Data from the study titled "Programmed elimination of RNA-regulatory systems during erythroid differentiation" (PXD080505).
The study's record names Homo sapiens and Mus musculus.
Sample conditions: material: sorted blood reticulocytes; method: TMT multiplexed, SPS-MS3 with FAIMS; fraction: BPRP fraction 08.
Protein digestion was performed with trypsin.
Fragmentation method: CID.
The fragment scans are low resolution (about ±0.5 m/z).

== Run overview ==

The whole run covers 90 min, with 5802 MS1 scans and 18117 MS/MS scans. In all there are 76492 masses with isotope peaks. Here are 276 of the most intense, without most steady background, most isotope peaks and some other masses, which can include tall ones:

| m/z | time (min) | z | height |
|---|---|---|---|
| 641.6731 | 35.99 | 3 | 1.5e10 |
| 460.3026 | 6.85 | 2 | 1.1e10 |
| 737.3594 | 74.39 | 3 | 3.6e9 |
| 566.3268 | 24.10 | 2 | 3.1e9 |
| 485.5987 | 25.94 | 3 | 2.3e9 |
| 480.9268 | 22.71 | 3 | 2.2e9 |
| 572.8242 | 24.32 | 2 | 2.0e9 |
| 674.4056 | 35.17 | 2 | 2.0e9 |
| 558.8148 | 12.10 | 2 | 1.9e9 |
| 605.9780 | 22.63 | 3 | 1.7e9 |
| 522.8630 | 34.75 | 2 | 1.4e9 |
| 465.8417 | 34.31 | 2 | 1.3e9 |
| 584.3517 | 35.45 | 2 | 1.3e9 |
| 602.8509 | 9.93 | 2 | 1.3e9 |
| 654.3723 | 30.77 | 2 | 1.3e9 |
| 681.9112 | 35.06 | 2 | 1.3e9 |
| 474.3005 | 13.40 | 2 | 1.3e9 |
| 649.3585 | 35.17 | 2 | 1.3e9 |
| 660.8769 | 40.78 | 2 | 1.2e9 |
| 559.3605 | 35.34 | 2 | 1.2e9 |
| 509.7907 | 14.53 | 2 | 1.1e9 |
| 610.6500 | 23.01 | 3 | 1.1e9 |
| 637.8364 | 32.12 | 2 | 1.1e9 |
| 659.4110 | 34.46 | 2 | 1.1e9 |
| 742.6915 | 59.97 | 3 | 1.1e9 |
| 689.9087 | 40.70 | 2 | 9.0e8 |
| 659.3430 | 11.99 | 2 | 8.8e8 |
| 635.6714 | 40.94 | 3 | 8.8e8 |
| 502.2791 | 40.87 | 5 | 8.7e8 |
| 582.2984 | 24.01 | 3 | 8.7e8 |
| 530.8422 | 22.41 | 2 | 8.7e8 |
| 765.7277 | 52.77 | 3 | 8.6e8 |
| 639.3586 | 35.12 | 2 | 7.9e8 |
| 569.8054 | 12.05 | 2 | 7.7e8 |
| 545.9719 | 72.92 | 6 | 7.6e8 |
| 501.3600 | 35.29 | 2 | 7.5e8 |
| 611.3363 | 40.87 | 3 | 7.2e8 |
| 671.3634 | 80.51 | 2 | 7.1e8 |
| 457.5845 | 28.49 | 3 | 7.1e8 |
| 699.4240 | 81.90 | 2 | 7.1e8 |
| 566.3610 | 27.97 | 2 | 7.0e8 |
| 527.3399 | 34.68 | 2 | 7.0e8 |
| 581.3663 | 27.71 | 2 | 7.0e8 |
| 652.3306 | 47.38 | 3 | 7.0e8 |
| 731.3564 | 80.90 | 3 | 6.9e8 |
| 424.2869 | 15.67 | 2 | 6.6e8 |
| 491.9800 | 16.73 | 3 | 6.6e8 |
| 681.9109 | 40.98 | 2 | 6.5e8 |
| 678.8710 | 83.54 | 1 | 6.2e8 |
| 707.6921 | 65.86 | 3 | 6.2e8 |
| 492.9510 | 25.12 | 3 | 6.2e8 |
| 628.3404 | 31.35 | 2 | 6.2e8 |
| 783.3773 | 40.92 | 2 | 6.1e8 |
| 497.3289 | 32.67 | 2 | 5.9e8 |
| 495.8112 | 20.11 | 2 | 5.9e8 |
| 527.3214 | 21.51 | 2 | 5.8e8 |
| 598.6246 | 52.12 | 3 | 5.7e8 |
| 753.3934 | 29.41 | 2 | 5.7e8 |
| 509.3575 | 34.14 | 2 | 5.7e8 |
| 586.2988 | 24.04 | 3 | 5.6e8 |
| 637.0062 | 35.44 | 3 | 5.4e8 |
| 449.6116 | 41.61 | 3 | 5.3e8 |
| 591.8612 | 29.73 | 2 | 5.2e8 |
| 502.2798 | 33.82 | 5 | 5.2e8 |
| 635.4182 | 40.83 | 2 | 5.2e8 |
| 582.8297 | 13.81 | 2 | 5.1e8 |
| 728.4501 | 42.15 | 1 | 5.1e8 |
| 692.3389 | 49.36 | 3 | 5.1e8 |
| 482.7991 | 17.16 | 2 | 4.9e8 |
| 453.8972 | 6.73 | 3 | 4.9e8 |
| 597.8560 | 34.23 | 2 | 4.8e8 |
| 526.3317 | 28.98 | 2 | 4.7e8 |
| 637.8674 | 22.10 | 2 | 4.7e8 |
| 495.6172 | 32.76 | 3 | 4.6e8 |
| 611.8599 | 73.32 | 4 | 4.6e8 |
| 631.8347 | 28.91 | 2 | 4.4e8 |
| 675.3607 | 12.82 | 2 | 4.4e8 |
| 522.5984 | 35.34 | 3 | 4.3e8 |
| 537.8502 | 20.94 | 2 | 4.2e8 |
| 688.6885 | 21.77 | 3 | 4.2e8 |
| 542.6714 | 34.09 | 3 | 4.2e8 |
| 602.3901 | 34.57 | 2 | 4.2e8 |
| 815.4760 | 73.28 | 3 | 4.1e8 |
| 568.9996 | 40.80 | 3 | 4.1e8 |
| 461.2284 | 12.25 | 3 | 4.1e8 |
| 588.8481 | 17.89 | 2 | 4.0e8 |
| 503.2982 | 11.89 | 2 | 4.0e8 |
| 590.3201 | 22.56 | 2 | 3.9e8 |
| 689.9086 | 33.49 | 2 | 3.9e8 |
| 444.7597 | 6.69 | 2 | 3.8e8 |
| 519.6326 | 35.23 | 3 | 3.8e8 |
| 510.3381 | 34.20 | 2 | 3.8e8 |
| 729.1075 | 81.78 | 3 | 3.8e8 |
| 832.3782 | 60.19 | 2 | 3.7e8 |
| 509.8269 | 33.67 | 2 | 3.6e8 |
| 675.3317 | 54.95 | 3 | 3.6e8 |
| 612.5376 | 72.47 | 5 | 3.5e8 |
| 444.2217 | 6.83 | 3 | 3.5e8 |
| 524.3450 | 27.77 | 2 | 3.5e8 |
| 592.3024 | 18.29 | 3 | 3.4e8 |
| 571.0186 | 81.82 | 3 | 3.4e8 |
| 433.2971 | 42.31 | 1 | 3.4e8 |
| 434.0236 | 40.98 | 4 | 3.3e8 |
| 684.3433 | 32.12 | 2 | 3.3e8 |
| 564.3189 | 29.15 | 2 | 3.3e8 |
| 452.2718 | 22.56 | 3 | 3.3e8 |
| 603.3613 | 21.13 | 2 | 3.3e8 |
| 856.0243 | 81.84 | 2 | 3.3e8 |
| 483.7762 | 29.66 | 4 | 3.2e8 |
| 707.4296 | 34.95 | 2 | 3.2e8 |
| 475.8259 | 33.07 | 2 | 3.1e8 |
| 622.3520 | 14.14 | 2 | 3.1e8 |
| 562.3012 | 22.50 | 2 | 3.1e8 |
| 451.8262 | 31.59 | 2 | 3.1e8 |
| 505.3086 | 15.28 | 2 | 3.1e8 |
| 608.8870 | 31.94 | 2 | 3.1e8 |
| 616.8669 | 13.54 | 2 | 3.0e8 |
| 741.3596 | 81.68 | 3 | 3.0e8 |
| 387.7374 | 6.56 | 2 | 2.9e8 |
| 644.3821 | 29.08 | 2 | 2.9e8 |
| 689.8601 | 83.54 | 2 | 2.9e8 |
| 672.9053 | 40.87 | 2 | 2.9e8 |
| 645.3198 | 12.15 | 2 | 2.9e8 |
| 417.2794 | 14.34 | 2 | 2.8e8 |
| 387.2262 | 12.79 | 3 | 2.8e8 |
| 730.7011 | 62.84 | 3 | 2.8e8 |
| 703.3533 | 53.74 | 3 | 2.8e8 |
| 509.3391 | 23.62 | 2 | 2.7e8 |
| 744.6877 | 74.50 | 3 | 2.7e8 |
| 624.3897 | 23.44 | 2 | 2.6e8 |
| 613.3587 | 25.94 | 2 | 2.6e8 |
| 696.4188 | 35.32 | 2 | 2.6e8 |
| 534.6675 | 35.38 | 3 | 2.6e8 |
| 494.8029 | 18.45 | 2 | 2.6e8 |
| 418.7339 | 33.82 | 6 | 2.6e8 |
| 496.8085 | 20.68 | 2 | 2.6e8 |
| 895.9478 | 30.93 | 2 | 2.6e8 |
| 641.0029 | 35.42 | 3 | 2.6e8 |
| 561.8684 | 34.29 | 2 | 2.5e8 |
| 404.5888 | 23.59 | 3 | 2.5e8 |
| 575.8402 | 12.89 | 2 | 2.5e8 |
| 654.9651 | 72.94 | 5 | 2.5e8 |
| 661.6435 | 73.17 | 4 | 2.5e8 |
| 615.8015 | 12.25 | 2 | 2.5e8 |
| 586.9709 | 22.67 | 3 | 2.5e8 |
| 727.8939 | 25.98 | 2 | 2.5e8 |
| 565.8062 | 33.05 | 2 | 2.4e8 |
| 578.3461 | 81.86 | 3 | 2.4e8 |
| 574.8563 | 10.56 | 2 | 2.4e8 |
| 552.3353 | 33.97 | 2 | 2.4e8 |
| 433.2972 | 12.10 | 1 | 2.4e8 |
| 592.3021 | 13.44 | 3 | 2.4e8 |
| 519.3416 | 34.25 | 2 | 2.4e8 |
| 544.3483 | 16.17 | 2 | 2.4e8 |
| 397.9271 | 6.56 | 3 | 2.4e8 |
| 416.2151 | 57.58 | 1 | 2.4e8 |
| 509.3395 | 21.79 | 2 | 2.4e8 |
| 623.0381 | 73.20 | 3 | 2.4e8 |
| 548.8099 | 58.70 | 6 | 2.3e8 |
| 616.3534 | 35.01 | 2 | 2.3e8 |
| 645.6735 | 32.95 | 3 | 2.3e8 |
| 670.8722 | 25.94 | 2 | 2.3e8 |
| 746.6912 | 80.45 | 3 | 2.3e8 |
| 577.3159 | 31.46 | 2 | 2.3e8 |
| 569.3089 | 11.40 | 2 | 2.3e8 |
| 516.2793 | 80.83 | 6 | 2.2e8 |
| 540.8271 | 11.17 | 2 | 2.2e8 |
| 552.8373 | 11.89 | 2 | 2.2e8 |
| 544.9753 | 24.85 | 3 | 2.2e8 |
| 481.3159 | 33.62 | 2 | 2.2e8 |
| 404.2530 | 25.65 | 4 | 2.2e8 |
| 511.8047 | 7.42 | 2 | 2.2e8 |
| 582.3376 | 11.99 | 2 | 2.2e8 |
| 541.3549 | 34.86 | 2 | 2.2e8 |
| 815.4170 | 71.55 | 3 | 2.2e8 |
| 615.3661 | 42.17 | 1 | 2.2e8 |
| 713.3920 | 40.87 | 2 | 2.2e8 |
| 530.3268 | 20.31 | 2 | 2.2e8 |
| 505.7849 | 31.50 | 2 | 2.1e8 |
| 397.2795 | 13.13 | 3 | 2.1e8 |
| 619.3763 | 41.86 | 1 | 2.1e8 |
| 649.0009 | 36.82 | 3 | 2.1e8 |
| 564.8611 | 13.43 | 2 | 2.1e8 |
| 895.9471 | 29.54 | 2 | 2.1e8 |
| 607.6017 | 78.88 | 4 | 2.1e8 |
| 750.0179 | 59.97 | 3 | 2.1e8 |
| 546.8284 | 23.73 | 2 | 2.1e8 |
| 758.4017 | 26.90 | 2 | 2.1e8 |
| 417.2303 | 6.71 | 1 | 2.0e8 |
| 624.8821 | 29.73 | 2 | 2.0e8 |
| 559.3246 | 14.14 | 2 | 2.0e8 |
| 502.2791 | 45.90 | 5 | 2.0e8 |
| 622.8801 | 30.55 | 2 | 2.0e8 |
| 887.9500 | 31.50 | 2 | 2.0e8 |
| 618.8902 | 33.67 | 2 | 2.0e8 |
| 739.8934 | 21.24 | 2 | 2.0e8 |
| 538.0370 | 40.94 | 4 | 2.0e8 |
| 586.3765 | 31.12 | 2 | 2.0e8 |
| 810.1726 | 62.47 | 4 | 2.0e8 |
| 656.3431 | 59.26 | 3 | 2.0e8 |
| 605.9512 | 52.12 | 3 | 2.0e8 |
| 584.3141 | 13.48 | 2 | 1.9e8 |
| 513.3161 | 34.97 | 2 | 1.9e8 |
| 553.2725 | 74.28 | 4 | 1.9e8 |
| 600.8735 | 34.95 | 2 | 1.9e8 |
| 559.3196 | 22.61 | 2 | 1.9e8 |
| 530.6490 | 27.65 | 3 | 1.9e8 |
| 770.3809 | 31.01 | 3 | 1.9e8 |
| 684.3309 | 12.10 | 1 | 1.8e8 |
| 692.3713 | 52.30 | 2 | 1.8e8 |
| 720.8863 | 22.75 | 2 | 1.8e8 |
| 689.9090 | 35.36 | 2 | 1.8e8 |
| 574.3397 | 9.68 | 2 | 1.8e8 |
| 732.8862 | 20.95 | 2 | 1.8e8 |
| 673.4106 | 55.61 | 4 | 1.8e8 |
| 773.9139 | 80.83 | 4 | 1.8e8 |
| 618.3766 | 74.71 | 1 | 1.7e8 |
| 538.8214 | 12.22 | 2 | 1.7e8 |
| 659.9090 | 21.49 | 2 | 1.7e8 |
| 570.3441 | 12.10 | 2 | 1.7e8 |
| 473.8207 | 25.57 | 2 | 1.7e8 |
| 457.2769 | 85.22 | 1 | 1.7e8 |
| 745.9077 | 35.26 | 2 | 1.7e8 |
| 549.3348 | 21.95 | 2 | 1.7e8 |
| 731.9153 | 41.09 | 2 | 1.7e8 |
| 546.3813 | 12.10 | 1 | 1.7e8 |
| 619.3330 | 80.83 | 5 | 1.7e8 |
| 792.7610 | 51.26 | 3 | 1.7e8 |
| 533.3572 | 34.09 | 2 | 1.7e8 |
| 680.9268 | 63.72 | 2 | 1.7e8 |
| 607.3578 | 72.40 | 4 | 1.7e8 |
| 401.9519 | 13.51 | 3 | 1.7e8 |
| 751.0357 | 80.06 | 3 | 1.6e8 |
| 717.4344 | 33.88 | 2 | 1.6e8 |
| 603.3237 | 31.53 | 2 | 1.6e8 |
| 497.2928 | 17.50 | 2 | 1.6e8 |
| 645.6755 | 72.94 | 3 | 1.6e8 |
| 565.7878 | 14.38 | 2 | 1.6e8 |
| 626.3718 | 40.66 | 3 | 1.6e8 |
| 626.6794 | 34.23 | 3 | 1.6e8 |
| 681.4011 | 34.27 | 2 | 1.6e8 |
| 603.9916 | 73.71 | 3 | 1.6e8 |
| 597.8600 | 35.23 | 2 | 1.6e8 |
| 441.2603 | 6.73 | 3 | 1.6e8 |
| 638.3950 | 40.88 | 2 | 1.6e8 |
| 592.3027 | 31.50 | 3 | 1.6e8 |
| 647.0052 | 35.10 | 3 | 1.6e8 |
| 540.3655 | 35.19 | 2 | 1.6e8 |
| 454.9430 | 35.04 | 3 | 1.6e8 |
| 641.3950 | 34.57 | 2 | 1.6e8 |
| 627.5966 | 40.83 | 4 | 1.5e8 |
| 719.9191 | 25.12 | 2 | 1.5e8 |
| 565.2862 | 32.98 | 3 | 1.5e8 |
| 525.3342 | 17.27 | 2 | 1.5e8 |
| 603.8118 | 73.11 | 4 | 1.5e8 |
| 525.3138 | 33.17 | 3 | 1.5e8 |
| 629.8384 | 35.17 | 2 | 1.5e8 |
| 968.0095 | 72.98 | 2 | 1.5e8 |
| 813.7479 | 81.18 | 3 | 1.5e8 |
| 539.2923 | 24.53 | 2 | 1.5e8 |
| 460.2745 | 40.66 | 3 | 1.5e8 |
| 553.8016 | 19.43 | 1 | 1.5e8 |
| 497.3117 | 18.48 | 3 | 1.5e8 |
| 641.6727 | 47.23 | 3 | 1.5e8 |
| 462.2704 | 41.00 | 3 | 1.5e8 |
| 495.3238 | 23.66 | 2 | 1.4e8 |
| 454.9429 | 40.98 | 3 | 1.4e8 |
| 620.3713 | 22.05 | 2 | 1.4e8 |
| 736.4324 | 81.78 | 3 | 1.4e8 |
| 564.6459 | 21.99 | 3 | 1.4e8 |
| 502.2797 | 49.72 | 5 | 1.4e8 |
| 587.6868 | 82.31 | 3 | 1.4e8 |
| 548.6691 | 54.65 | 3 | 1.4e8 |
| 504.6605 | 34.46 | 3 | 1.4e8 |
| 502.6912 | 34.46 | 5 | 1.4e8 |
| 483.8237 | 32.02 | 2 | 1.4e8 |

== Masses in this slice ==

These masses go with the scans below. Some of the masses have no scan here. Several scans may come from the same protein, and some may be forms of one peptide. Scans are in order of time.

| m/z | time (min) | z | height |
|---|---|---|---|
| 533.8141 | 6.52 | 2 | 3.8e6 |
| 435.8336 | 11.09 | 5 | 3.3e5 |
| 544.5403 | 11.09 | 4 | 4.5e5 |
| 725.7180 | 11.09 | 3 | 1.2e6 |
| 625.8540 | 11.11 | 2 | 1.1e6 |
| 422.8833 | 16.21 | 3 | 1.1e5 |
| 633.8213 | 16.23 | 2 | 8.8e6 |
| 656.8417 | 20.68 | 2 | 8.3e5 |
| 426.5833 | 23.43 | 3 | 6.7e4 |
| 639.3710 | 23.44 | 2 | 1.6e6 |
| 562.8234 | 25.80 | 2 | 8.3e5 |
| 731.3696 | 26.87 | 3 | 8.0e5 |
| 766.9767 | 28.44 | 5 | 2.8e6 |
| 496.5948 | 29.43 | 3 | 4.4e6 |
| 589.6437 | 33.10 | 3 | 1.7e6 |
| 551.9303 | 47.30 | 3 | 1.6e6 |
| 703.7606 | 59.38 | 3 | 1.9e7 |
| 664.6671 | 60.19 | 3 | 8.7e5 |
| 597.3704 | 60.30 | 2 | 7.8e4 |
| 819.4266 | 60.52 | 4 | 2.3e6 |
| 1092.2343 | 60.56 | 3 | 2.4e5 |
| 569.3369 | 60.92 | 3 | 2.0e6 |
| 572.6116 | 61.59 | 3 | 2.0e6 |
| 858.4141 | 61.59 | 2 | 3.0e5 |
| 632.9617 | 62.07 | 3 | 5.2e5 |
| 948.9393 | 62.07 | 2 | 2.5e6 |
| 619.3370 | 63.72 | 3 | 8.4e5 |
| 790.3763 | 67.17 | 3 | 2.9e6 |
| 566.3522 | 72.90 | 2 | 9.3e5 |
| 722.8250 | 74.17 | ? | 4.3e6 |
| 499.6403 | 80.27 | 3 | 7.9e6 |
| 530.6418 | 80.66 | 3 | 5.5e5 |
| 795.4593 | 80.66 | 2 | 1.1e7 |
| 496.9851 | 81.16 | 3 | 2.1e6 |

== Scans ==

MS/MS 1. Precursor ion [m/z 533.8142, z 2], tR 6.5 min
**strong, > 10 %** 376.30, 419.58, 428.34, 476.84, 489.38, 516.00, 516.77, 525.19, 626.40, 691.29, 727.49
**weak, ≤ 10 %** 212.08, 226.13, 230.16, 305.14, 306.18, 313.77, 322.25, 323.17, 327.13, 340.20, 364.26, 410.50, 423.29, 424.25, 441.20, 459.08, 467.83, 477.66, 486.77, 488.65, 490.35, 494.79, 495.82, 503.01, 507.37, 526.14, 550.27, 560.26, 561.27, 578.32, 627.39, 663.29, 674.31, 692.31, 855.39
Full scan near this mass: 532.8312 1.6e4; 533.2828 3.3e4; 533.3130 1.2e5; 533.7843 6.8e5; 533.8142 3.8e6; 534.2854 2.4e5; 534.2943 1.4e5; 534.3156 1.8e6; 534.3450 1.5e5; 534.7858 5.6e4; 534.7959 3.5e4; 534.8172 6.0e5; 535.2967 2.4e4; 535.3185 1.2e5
Candidate sequences:
* NPQTHLK[TMT6plex] | high, 99%
Interpreted peaks: b3-H2O (322.25) | b3 (340.20) | y4 2+ (364.26) | y1 (376.30) | y5-H2O 2+ (419.58) | b4-H2O (423.29) | b4-NH3 (424.25) | y5 2+ (428.34) | b4 (441.20) | y6-H2O 2+ (467.83) | y6 2+ (476.84) | y2 (489.38) | y2 iso1 (490.35) | precursor-H2O 2+ (525.19) | b5-H2O (560.26) | b5 (578.32) | y3 (626.40) | y3 iso1 (627.39) | a6 (663.29) | b6 (691.29) | b6 iso1 (692.31) | y4 (727.49)

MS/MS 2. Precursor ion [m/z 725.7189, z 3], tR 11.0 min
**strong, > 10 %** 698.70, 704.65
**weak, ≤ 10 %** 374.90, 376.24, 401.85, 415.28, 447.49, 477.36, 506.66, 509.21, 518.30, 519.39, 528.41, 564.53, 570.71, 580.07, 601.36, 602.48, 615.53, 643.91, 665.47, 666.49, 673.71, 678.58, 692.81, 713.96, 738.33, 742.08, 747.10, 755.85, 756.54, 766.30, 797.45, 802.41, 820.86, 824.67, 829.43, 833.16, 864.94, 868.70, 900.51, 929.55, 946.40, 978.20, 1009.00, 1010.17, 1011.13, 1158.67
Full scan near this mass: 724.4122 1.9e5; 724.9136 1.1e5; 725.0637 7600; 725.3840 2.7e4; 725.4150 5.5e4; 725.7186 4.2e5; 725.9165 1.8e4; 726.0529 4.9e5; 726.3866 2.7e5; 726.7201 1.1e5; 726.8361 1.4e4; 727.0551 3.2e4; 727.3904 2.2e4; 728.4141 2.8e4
Candidate sequences:
* [TMT6plex]-NAIHTYTQAGSHM[Oxidation]AAK[TMT6plex] | high, 99%
Interpreted peaks: y1 (376.24) | y5 2+ (401.85) | y2 (447.49) | y3 (518.30) | y3 iso1 (519.39) | b3 (528.41) | b10 2+ (643.91) | b11-H2O 2+ (678.58) | y13 2+ (824.67) | b13 2+ (829.43) | b15 2+ (900.51)

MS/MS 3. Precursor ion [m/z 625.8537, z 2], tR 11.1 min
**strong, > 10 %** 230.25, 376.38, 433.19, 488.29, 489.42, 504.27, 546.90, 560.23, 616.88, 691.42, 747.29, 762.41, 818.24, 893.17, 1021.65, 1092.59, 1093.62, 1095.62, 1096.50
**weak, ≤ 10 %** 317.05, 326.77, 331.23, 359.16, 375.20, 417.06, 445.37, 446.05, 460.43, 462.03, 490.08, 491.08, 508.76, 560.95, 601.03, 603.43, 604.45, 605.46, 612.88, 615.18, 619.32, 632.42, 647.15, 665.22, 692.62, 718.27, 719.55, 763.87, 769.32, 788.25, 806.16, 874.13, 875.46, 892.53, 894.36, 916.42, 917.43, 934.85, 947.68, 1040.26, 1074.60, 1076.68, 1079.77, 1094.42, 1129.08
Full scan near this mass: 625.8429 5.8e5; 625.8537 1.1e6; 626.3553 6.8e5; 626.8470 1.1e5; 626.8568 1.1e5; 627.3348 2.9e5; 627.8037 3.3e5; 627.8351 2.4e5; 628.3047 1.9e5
Candidate sequences:
* [TMT6plex]-SQDSDLK[TMT6plex] | high, 99%
Interpreted peaks: y1 (376.38) | b2 (445.37) | y2 (489.42) | b3 (560.23) | y3 (604.45) | precursor-H2O 2+ (616.88) | y4 (691.42) | y4 iso1 (692.62) | b5 (762.41) | b6 (875.46) | y6-NH3 (917.43)

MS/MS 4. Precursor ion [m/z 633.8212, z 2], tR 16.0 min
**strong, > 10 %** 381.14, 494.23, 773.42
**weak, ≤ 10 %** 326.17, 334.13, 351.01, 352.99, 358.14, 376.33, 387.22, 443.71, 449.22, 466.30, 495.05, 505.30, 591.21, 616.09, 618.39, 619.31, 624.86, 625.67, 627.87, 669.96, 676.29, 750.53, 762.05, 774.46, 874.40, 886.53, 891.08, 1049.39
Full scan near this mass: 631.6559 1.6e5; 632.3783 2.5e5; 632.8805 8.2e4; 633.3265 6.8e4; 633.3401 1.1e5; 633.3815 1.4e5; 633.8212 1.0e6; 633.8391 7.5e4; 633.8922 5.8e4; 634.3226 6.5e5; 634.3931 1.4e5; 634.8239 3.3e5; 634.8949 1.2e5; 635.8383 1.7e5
Candidate sequences:
* C[Carbamidomethyl]GYLPGNEK[TMT6plex] | high, 99%
Interpreted peaks: a3 (352.99) | y1 (376.33) | b3 (381.14) | y5 2+ (387.22) | y6 2+ (443.71) | a4 (466.30) | b4 (494.23) | b4 iso1 (495.05) | y2 (505.30) | b5 (591.21) | y3 (619.31) | precursor-H2O 2+ (624.86) | y4 (676.29) | y5 (773.42) | y5 iso1 (774.46) | b8-NH3 (874.40) | y6 (886.53)

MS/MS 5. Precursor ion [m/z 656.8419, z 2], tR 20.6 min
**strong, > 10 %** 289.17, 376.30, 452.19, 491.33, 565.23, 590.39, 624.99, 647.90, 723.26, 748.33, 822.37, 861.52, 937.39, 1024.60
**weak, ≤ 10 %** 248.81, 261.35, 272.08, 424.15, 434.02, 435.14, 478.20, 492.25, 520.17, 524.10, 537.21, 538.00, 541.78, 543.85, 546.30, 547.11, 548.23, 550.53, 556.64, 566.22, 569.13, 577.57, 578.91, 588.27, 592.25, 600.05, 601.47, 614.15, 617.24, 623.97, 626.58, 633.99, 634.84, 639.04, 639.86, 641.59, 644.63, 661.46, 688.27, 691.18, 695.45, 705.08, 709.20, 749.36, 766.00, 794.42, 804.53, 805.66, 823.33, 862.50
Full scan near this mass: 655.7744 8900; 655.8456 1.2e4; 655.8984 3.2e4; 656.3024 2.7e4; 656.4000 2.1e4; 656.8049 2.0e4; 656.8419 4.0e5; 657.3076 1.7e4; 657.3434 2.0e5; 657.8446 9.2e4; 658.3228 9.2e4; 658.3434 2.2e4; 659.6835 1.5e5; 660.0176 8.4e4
Candidate sequences:
* C[Carbamidomethyl]QYISAVDK[TMT6plex] | high, 99%
Interpreted peaks: b2-NH3 (272.08) | b2 (289.17) | y1 (376.30) | a3 (424.15) | b3 (452.19) | y2 (491.33) | y2 iso1 (492.25) | a4 (537.21) | b4-NH3 (548.23) | b4 (565.23) | b4 iso1 (566.22) | y3 (590.39) | precursor-H2O 2+ (647.90) | y4 (661.46) | b6 (723.26) | y5 (748.33) | y5 iso1 (749.36) | a7 (794.42) | b7 (822.37) | b7 iso1 (823.33) | y6 (861.52) | y6 iso1 (862.50) | b8 (937.39) | y7 (1024.60)

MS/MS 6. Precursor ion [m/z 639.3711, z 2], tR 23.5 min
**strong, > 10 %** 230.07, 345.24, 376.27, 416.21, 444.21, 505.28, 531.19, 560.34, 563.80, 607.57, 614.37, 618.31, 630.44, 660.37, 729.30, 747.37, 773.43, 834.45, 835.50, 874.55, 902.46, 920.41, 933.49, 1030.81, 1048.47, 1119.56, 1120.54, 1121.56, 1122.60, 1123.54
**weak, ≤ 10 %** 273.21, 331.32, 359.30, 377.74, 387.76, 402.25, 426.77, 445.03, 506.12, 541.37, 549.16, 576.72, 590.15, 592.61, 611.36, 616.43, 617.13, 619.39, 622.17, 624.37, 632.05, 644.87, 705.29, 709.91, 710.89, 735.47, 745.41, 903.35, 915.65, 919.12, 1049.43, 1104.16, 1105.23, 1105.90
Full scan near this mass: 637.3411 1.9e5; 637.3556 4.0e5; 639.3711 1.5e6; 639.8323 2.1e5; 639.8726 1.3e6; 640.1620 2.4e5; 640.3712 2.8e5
Candidate sequences:
* [TMT6plex]-DVSEIEK[TMT6plex] | high, 99%
Interpreted peaks: b1 (345.24) | y1-NH3 (359.30) | y1 (376.27) | a2 (416.21) | b2 (444.21) | b2 iso1 (445.03) | y2 (505.28) | y2 iso1 (506.12) | b3 (531.19) | y3 (618.31) | y3 iso1 (619.39) | precursor-H2O 2+ (630.44) | b4 (660.37) | a5 (745.41) | y4 (747.37) | b5 (773.43) | y5 (834.45) | y5 iso1 (835.50) | b6 (902.46) | b6 iso1 (903.35) | y6-H2O (915.65) | y6 (933.49)

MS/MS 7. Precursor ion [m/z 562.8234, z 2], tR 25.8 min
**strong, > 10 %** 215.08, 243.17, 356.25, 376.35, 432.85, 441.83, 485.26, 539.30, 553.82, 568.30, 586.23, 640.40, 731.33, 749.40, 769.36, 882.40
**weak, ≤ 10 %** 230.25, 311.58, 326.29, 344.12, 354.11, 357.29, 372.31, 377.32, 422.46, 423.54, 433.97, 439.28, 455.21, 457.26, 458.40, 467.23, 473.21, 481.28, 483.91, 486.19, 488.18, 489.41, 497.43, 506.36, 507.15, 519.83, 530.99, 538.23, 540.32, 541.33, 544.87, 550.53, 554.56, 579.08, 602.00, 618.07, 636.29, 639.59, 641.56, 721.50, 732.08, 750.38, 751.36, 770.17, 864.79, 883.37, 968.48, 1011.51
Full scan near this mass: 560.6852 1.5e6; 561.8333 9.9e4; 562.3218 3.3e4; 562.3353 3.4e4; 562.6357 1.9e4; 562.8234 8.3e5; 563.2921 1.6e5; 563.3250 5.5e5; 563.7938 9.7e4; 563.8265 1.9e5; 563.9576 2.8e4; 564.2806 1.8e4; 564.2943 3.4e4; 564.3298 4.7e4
Candidate sequences:
* IELETYK[TMT6plex] | high, 99%
Interpreted peaks: a2 (215.08) | b2 (243.17) | b3 (356.25) | b3 iso1 (357.29) | y1 (376.35) | y1 iso1 (377.32) | y5 2+ (441.83) | a4 (457.26) | b4 (485.26) | b4 iso1 (486.19) | y6 2+ (506.36) | y2 (539.30) | y2 iso1 (540.32) | precursor-H2O 2+ (553.82) | b5-H2O (568.30) | b5 (586.23) | y3 (640.40) | y3 iso1 (641.56) | b6-H2O (731.33) | b6 (749.40) | b6 iso1 (750.38) | y4-H2O (751.36) | y4 (769.36) | y4 iso1 (770.17) | y5 (882.40) | y5 iso1 (883.37)

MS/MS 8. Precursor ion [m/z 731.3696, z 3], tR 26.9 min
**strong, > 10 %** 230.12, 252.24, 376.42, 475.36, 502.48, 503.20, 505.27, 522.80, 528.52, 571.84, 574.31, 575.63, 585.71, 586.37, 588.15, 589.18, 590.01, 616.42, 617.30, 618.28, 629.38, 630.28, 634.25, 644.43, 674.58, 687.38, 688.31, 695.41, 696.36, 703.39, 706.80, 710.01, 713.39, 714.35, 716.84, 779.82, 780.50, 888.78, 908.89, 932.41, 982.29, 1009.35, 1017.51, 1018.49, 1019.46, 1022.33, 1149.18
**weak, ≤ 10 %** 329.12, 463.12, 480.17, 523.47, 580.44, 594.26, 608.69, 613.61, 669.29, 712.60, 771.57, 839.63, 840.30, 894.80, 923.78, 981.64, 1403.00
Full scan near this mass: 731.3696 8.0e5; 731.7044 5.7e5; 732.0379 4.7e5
Candidate sequences:
* [TMT6plex]-VSVTTNTTDSVSDEEK[TMT6plex] plus a sodium ion in place of a proton (+21.982 Da), site not determined | fairly high, 90%
Interpreted peaks: b1 (329.12) | y1 (376.42) | y2 (505.27) | y7 2+ (522.80) | y8 2+ (580.44) | b4 (616.42) | b10 2+ (618.28) | y3 (634.25) | b13 2+ (779.82) | y13 2+ (839.63) | y5-H2O (840.30) | y14 2+ (888.78) | b15 2+ (908.89) | b7 or y15 2+ (932.41)

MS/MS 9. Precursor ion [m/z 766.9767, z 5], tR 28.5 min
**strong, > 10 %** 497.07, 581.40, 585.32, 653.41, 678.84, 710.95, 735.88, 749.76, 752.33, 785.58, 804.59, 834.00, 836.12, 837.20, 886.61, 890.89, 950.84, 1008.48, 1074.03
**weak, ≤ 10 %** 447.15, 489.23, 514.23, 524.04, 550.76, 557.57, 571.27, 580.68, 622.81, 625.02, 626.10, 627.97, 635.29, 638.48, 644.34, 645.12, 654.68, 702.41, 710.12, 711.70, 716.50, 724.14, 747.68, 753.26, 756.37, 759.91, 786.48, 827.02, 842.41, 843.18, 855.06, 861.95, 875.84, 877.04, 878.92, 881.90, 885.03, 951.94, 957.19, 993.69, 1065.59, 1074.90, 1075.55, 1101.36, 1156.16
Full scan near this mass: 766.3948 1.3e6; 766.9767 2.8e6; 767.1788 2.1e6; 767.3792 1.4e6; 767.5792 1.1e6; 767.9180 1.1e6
Candidate sequences:
* [TMT6plex]-NRPETSLNQSNVTTEDMYTN[Deamidated]GSPAPGSPAHAK[TMT6plex] | fairly high, 95%
Interpreted peaks: y10 2+ (581.40) | y12 2+ (653.41) | b10 2+ (678.84) | y13 2+ (710.95) | b11 2+ (735.88) | y5 (752.33) | y5 iso1 (753.26) | b12 2+ (785.58) | b13 2+ (836.12) | b14 2+ (886.61) | b15 2+ (950.84) | y8 (993.69) | b16 2+ (1008.48) | b17 2+ (1074.03)

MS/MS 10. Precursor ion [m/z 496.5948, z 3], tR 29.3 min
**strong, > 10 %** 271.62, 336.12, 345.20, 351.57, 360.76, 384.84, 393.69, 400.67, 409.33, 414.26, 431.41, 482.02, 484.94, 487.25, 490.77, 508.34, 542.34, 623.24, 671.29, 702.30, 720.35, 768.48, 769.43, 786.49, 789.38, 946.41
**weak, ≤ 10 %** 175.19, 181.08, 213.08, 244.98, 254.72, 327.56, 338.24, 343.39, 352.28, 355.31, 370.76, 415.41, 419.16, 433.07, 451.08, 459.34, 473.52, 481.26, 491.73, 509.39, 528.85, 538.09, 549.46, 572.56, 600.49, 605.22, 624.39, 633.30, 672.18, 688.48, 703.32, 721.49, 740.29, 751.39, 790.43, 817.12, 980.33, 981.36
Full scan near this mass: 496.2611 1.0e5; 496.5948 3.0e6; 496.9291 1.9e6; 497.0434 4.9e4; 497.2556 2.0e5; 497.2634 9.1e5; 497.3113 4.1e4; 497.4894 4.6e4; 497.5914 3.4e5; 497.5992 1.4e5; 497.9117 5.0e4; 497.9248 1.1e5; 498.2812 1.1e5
Candidate sequences:
* [TMT6plex]-LAQED[Dehydrated]PDYGLR | fairly high, 90%
Interpreted peaks: y1 (175.19) | y4 2+ (254.72) | b3 2+ (271.62) | y3 (345.20) | y6 2+ (360.76) | b5 2+ (384.84) | y7-NH3 2+ or y7-H2O 2+ (400.67) | y7 2+ (409.33) | b2 (414.26) | b2 iso1 (415.41) | b6 2+ (433.07) | b7-H2O 2+ (482.02) | y4 (508.34) | y4 iso1 (509.39) | b3 (542.34) | y5 (623.24) | y5 iso1 (624.39) | b4 (671.29) | b4 iso1 (672.18) | y6 (720.35) | y6 iso1 (721.49) | b5-NH3 (751.39) | b5 (768.48) | b5 iso1 (769.43) | y8 (946.41) | b7 (980.33)

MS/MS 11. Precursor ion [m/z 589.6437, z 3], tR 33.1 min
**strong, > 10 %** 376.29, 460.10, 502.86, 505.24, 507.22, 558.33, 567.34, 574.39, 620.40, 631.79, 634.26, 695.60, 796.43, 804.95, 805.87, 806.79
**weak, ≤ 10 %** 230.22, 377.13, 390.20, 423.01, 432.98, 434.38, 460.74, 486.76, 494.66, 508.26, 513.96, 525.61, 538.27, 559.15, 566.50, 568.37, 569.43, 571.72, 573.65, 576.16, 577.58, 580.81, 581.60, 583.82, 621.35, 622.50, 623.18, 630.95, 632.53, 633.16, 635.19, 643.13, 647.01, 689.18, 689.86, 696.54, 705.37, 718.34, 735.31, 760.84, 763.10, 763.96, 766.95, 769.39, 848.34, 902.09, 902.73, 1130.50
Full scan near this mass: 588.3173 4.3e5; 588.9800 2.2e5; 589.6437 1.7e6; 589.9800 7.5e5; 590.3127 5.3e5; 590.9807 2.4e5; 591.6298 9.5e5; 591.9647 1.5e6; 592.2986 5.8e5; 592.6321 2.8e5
Candidate sequences:
* [TMT6plex]-C[Carbamidomethyl]DEERLDIMK[TMT6plex] | high, 99%
Interpreted peaks: y1 (376.29) | y1 iso1 (377.13) | b1 (390.20) | b5 2+ or y9 3+ (460.10) | y6 2+ (502.86) | b2 (505.24) | y2 (507.22) | y2 iso1 (508.26) | y7-H2O 2+ (558.33) | y7 2+ (567.34) | b7 2+ (574.39) | y3 (620.40) | y3 iso1 (621.35) | b8 2+ (630.95) | y8 2+ (631.79) | b3 (634.26) | b3 iso1 (635.19) | y4-NH3 (718.34) | y4 (735.31) | b4 (763.10) | b4 iso1 (763.96) | y5 (848.34) | b7-NH3 (1130.50)

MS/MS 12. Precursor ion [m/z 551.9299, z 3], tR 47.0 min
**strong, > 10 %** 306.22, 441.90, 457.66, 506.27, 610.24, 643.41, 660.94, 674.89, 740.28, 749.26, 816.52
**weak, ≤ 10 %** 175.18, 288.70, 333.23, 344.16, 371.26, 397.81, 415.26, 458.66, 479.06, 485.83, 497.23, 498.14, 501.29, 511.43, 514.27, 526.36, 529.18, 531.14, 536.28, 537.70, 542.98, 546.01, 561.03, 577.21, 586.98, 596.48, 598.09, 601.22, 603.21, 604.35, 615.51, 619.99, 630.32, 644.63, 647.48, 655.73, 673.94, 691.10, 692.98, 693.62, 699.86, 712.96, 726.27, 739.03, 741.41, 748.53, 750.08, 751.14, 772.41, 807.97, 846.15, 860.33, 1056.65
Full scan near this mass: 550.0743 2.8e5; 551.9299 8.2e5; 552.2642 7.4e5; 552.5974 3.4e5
Candidate sequences:
* [TMT6plex]-NAVEEYVYEMR, carrying a sodium ion in place of a proton (+21.982 Da) at an undetermined site | fairly high, 90%
Interpreted peaks: y1 (175.18) | y2 (306.22) | b1 (344.16) | b5 2+ (397.81) | b2 (415.26) | y7 2+ (506.27) | b3 (514.27) | b8 2+ (610.24) | b4 (643.41) | y10 2+ (655.73) | b9 2+ (674.89) | b10 2+ (740.28) | y6 (860.33)

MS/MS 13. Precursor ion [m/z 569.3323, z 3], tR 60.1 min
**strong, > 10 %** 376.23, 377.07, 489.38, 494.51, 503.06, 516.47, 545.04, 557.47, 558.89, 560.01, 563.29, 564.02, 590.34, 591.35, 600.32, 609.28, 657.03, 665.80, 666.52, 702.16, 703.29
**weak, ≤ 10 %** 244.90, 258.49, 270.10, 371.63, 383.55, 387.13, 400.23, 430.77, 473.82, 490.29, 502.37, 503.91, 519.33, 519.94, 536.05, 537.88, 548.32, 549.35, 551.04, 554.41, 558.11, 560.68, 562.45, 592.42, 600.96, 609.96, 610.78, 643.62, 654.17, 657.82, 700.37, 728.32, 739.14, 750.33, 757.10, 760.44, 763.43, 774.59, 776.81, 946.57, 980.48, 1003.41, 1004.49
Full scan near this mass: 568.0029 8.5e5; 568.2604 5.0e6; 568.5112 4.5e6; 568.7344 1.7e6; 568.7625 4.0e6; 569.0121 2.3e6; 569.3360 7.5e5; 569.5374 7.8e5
Candidate sequences:
* [TMT6plex]-ITEEPM[Oxidation]GITLK[TMT6plex] | high, 99%
Interpreted peaks: y1 (376.23) | y1 iso1 (377.07) | b5 2+ (400.23) | b6 2+ (473.82) | y2 (489.38) | y2 iso1 (490.29) | b7 2+ (502.37) | y7 2+ (503.06) | b8 2+ (558.89) | precursor-H2O 3+ (563.29) | y3 (590.34) | y3 iso1 (591.35) | b9-H2O 2+ (600.32) | b9 2+ (609.28) | b10-H2O 2+ (657.03) | b10 2+ (665.80) | b4 (702.16) | y5 (760.44) | b6 (946.57) | b7 (1003.41)

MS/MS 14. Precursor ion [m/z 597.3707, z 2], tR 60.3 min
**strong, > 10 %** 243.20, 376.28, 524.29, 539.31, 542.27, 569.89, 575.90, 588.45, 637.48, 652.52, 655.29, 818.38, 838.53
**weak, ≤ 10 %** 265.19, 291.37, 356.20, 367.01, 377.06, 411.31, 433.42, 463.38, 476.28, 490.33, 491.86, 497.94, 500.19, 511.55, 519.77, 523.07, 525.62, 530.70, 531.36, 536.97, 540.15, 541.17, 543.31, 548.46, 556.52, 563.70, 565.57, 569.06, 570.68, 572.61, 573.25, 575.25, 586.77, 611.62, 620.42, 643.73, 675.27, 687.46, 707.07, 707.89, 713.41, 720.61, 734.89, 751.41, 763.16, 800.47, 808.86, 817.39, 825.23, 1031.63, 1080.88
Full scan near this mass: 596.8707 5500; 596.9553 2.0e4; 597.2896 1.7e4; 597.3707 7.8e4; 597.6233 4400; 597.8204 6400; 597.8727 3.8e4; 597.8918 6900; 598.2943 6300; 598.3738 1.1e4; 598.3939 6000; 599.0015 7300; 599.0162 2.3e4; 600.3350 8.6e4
Candidate sequences:
* LELSVLYK[TMT6plex] | high, 99%
Interpreted peaks: b2 (243.20) | b3 (356.20) | y1 (376.28) | y6 2+ (476.28) | b5-H2O (524.29) | y2 (539.31) | y2 iso1 (540.15) | b5 (542.27) | b5 iso1 (543.31) | precursor-H2O 2+ (588.45) | b6-H2O (637.48) | y3 (652.52) | b6 (655.29) | y4 (751.41) | b7-H2O (800.47) | b7 (818.38) | y5 (838.53)

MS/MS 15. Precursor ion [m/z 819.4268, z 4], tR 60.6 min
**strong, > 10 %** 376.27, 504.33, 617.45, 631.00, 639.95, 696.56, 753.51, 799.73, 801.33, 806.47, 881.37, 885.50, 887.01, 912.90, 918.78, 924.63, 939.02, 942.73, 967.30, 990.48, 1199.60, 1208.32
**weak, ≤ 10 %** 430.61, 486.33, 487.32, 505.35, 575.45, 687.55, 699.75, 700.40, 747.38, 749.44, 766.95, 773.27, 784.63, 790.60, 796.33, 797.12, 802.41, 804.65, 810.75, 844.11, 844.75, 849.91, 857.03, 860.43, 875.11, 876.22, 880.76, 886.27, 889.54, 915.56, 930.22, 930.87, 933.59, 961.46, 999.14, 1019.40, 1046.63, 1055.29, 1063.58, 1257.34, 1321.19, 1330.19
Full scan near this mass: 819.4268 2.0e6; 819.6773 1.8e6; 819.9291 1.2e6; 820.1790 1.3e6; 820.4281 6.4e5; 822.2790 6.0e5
Candidate sequences:
* QGSLHVGDEILEINGTNVTNHSVDQLQK[TMT6plex] | high, 99%
Interpreted peaks: y1 (376.27) | y2-H2O (486.33) | y2-NH3 (487.32) | y2 (504.33) | b11 2+ (575.45) | y3 (617.45) | b12 2+ (639.95) | b13 2+ (696.56) | y11 2+ (749.44) | b14 2+ (753.51) | y12 2+ (806.47) | y13 2+ (857.03) | y5 (860.43) | y14 2+ or y22 3+ (885.50) | b25 3+ (887.01) | b17 2+ (889.54) | b26 3+ (924.63) | y15-H2O 2+ (933.59) | b18 2+ (939.02) | y15 2+ (942.73) | b27 3+ (967.30) | y16-NH3 2+ or y16-H2O 2+ (990.48) | y16 2+ (999.14) | b10-NH3 (1019.40) | y17 2+ (1063.58) | b23 2+ (1208.32)

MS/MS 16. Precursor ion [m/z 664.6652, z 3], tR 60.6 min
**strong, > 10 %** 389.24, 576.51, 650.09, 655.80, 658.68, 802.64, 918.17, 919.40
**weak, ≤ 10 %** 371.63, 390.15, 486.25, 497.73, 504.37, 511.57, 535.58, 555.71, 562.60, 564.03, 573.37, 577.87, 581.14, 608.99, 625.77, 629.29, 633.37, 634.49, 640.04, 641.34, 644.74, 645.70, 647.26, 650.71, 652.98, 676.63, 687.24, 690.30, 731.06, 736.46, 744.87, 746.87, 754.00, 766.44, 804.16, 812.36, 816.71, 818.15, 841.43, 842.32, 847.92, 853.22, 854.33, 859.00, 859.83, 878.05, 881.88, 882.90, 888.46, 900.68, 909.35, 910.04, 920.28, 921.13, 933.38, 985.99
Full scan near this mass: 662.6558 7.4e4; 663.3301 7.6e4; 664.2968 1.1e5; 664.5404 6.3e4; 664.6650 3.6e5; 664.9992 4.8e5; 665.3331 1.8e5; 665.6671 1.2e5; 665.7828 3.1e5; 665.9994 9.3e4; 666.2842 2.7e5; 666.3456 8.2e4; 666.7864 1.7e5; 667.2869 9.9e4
Candidate sequences:
* [TMT6plex]-GAGAFGYFEVTHDITR with a sodium ion in place of a proton (+21.982 Da); the site is not settled | fairly high, 90%
Interpreted peaks: y3 (389.24) | y3 iso1 (390.15) | b9 2+ (576.51) | b5 (633.37) | b5 iso1 (634.49) | y5 (641.34) | precursor-H2O 3+ (658.68) | b6 (690.30) | b13 2+ (802.64) | y7 (841.43) | y7 iso1 (842.32) | b15-H2O 2+ (900.68) | b15 2+ (909.35)

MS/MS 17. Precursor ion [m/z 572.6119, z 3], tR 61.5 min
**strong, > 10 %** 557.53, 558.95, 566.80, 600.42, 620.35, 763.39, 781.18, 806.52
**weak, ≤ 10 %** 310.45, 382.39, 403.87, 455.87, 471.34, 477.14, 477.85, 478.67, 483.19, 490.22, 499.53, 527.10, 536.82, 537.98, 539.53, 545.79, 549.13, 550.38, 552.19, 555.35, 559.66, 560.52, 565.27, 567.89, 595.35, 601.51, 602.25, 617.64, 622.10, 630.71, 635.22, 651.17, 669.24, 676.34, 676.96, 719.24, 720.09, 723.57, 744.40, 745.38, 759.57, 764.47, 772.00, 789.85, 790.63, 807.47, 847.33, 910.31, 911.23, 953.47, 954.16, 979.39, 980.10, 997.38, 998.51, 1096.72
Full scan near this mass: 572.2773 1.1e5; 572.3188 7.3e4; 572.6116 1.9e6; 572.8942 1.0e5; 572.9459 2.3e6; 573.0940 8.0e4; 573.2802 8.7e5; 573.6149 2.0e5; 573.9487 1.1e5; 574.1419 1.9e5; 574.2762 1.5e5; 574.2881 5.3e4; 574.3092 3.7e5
Candidate sequences:
* [TMT6plex]-LQEYFSVAAGAGDH and a sodium ion in place of a proton (+21.982 Da), position not fixed by the fragments | fairly high, 90%
Interpreted peaks: y9 2+ (403.87) | b2 (471.34) | y10 2+ (477.14) | y11 2+ (558.95) | precursor-H2O 3+ (566.80) | b3 (600.42) | b3 iso1 (601.51) | y7 (620.35) | y8 (719.24) | y8 iso1 (720.09) | b4 (763.39) | b4 iso1 (764.47) | b13 2+ (781.18) | y9 (806.52) | y9 iso1 (807.47) | y10 (953.47)

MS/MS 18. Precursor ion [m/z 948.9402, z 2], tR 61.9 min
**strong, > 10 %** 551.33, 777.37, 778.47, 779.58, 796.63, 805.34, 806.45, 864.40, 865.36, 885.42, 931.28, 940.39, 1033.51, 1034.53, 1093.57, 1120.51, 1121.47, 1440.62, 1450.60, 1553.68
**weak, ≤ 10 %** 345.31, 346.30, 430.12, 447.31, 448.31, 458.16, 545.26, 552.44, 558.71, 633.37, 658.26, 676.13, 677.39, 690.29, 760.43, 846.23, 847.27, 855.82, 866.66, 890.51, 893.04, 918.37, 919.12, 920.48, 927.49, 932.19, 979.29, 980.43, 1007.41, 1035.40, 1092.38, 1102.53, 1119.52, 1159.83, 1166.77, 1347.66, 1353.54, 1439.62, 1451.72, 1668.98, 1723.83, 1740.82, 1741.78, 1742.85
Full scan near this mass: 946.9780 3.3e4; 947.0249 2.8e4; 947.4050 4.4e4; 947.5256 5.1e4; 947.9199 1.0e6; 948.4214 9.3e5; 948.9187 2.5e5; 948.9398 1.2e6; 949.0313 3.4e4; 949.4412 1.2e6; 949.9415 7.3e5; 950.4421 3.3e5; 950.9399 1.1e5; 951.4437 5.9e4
Candidate sequences:
* [TMT6plex]-DISMEIDSPENMMR | high, 99%
Interpreted peaks: b1 (345.31) | b2 (458.16) | b3 (545.26) | y4 (551.33) | y4 iso1 (552.44) | b4-H2O (658.26) | y6-NH3 (760.43) | y6 (777.37) | b5 (805.34) | y7 (864.40) | a6 (890.51) | b6 (918.37) | y8 (979.29) | b7 (1033.51) | y9 (1092.38) | b8-H2O (1102.53) | b8 (1120.51) | y12 (1439.62)

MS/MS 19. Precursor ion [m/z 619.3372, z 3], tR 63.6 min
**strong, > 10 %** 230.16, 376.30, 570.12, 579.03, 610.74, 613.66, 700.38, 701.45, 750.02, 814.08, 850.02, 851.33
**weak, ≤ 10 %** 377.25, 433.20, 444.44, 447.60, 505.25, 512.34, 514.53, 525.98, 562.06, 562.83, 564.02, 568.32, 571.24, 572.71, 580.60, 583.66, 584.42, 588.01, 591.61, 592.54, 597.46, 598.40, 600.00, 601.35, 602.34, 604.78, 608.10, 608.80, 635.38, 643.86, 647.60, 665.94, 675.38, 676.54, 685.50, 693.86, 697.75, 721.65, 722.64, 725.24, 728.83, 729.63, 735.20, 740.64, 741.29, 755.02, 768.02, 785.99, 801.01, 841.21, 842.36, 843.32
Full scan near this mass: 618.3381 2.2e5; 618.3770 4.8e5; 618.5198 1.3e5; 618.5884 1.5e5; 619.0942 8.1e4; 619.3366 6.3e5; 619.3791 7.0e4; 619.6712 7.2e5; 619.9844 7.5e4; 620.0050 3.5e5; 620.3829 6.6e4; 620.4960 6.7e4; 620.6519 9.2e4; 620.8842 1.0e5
Candidate sequences: no reliable match

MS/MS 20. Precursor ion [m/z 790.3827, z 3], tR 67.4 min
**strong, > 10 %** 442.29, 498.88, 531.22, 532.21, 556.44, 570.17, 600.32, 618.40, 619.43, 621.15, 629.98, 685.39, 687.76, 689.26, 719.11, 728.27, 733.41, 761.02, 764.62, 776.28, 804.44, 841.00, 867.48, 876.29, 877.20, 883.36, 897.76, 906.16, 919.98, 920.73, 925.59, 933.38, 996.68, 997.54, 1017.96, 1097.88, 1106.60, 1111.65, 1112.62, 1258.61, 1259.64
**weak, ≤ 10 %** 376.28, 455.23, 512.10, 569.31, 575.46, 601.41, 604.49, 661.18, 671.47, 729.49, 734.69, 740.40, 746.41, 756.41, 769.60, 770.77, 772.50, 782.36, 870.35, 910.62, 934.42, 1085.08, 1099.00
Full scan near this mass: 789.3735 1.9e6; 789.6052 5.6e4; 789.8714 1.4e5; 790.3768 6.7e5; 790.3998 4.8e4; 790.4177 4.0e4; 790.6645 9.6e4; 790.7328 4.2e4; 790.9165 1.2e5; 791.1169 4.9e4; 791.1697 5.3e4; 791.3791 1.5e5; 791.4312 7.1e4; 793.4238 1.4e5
Candidate sequences:
* [TMT6plex]-LPC[Carbamidomethyl]PEGLDPDIEDASPVC[Carbamidomethyl]R | high, 99%
Interpreted peaks: y4 (531.22) | y4 iso1 (532.21) | b3 (600.32) | b3 iso1 (601.41) | y5 (618.40) | y11 2+ (629.98) | y12 2+ (687.76) | y6 (689.26) | b11 2+ (719.11) | y14 2+ (772.50) | y7 (804.44) | b13 2+ (841.00) | b14-H2O 2+ (867.48) | b14 2+ (876.29) | b6 (883.36) | b15 2+ (919.98) | y8 (933.38) | y8 iso1 (934.42) | b7 (996.68) | b7 iso1 (997.54) | b17 2+ (1017.96) | b18 2+ (1097.88) | b8 (1111.65) | b8 iso1 (1112.62) | y11 (1258.61) | y11 iso1 (1259.64)

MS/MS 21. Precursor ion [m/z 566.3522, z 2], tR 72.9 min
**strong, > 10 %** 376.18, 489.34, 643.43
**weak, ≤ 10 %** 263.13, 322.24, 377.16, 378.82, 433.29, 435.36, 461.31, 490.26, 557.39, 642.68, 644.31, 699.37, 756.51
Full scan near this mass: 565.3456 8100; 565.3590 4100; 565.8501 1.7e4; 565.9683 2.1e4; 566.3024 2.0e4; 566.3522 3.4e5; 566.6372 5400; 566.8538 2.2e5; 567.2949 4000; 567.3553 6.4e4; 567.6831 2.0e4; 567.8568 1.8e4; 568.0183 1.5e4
Candidate sequences:
* DFLIPIGK[TMT6plex] | high, 99%
Interpreted peaks: b2 (263.13) | y4 2+ (322.24) | b3 or y1 (376.18) | y5 2+ (378.82) | y2 (433.29) | a4 (461.31) | b4 (489.34) | b4 iso1 (490.26) | y4 (643.43) | y4 iso1 (644.31) | b6 (699.37)

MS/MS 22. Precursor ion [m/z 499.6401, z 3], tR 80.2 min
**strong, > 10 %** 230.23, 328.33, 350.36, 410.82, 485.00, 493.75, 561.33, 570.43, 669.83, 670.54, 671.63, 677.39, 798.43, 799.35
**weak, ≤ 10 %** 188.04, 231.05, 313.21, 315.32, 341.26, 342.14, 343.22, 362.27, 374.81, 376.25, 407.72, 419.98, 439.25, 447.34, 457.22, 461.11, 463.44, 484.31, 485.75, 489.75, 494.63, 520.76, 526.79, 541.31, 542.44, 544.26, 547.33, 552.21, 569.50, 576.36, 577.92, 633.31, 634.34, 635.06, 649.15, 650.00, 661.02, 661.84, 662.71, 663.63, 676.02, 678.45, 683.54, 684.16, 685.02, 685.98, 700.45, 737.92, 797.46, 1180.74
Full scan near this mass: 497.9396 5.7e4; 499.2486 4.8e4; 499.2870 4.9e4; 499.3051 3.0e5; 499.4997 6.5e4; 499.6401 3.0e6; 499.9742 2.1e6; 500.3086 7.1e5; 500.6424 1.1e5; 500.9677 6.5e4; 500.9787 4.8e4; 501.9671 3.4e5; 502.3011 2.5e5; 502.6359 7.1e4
Candidate sequences:
* [TMT6plex]-LNILDTLSK[TMT6plex] + a sodium ion in place of a proton (+21.982 Da) (site open) | fairly high, 90%
Interpreted peaks: b4 2+ (342.14) | y1 (376.25) | y5 2+ (407.72) | b5 2+ (410.82) | y2 (463.44) | precursor-H2O 3+ (493.75) | a3 (542.44) | b8 2+ (561.33) | b3 (570.43) | y3 (576.36) | y8 2+ (577.92) | y4 (677.39) | y4 iso1 (678.45) | b4 (683.54) | y5-NH3 (797.46)

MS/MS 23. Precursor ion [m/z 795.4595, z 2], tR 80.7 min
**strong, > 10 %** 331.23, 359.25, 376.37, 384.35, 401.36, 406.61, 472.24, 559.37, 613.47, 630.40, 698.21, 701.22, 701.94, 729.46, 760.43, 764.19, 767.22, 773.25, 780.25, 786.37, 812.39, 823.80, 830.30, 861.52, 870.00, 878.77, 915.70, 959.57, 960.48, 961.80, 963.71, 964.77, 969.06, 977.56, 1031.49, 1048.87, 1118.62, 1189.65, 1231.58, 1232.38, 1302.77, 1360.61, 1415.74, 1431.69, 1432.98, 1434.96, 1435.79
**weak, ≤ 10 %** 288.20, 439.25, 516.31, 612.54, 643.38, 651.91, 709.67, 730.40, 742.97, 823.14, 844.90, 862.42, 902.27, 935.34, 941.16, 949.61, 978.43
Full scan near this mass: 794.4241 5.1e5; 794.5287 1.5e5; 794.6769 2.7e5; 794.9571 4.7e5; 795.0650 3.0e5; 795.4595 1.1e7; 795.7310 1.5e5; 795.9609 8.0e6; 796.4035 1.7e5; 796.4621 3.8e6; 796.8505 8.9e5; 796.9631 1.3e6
Candidate sequences:
* [TMT6plex]-ELSAVTFPDIIR | high, 99%
Interpreted peaks: y2 (288.20) | a1 (331.23) | b1 (359.25) | y3-NH3 (384.35) | y3 (401.36) | b2 (472.24) | y4 (516.31) | b3 (559.37) | y5 (613.47) | b4 (630.40) | b5 (729.46) | b5 iso1 (730.40) | y6 (760.43) | precursor-H2O 2+ (786.37) | b6-H2O (812.39) | y7 (861.52) | y7 iso1 (862.42) | a7 (949.61) | b7-H2O (959.57) | b7 (977.56) | b7 iso1 (978.43) | y9 (1031.49) | y10 (1118.62) | b9 (1189.65) | y11 (1231.58) | b10 (1302.77) | b11 (1415.74)

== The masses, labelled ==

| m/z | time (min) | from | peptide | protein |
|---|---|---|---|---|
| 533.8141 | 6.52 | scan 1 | NPQTHLK[TMT6plex] | Cat |
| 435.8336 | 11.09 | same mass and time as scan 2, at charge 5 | [TMT6plex]-NAIHTYTQAGSHM[Oxidation]AAK[TMT6plex] | Cat |
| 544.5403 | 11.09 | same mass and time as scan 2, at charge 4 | [TMT6plex]-NAIHTYTQAGSHM[Oxidation]AAK[TMT6plex] | Cat |
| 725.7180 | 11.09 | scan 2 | [TMT6plex]-NAIHTYTQAGSHM[Oxidation]AAK[TMT6plex] | Cat |
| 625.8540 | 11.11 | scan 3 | [TMT6plex]-SQDSDLK[TMT6plex] | Pikfyve (or a close relative) |
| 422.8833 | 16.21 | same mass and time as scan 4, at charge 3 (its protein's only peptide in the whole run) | C[Carbamidomethyl]GYLPGNEK[TMT6plex] | Psme2 (rests on one peptide) |
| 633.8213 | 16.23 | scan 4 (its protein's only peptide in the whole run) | C[Carbamidomethyl]GYLPGNEK[TMT6plex] | Psme2 (rests on one peptide) |
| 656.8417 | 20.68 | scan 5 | C[Carbamidomethyl]QYISAVDK[TMT6plex] | Birc6 |
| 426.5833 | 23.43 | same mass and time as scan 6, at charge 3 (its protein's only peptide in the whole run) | [TMT6plex]-DVSEIEK[TMT6plex] | N4bp2 (rests on one peptide) |
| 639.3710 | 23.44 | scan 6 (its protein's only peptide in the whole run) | [TMT6plex]-DVSEIEK[TMT6plex] | N4bp2 (rests on one peptide) |
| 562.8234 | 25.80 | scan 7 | IELETYK[TMT6plex] | Ccdc6 |
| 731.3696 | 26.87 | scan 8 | [TMT6plex]-VSVTTNTTDSVSDEEK[TMT6plex], carrying a sodium ion in place of a proton (+21.982 Da) at an undetermined site | Birc6 |
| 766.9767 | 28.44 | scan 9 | [TMT6plex]-NRPETSLNQSNVTTEDMYTN[Deamidated]GSPAPGSPAHAK[TMT6plex] | Mpp1 |
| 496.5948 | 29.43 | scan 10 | [TMT6plex]-LAQED[Dehydrated]PDYGLR | Cat |
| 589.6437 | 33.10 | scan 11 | [TMT6plex]-C[Carbamidomethyl]DEERLDIMK[TMT6plex] | Birc6 |
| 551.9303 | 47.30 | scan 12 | [TMT6plex]-NAVEEYVYEMR and a sodium ion in place of a proton (+21.982 Da), position not fixed by the fragments | Hspa4 |
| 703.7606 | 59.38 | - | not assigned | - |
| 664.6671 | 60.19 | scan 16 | [TMT6plex]-GAGAFGYFEVTHDITR, carrying a sodium ion in place of a proton (+21.982 Da) at an undetermined site | Cat |
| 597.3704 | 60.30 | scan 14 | LELSVLYK[TMT6plex] | Otub1 |
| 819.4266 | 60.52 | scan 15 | QGSLHVGDEILEINGTNVTNHSVDQLQK[TMT6plex] | Mpp1 |
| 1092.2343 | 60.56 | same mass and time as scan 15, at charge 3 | QGSLHVGDEILEINGTNVTNHSVDQLQK[TMT6plex] | Mpp1 |
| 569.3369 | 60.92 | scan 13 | [TMT6plex]-ITEEPM[Oxidation]GITLK[TMT6plex] | Mpp1 |
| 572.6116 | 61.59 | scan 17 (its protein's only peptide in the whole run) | [TMT6plex]-LQEYFSVAAGAGDH with a sodium ion in place of a proton (+21.982 Da) (unlocalised) | Itpa (rests on one peptide) |
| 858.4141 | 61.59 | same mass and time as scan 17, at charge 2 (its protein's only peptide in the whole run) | [TMT6plex]-LQEYFSVAAGAGDH with a sodium ion in place of a proton (+21.982 Da); the site is not settled | Itpa (rests on one peptide) |
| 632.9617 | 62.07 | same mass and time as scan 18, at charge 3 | [TMT6plex]-DISMEIDSPENMMR | Ccdc6 |
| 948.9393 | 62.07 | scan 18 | [TMT6plex]-DISMEIDSPENMMR | Ccdc6 |
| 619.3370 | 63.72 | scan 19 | not assigned | - |
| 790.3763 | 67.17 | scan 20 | [TMT6plex]-LPC[Carbamidomethyl]PEGLDPDIEDASPVC[Carbamidomethyl]R | Birc6 |
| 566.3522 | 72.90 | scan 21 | DFLIPIGK[TMT6plex] | Pdhb |
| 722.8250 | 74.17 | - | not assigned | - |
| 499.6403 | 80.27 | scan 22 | [TMT6plex]-LNILDTLSK[TMT6plex] and a sodium ion in place of a proton (+21.982 Da), position not fixed by the fragments | Psmd2 |
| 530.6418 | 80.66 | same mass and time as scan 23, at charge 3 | [TMT6plex]-ELSAVTFPDIIR | Stat1 |
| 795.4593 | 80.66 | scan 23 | [TMT6plex]-ELSAVTFPDIIR | Stat1 |
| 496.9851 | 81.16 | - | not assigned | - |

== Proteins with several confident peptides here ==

- Scans 1, 2, 10 and 16: 4 peptides of Catalase (Cat, P24270). These scans cover residues 78-93, 171-177, 253-263 and 507-522 of its 527 residues.
- Scans 5, 8, 11 and 20: 4 peptides of Dual E2 ubiquitin-conjugating enzyme/E3 ubiquitin-protein ligase BIRC6 (Birc6, O88738). These scans cover residues 120-128, 2967-2982, 4626-4635 and 4836-4854 of its 4882 residues.
- Scans 7 and 18: 2 peptides of Coiled-coil domain-containing protein 6 (Ccdc6, D3YZP9). These scans cover residues 68-74 and 240-253 of its 469 residues.
- Scans 9, 13 and 15: 3 peptides of 55 kDa erythrocyte membrane protein (Mpp1, P70290). These scans cover residues 31-62, 77-87 and 108-135 of its 466 residues.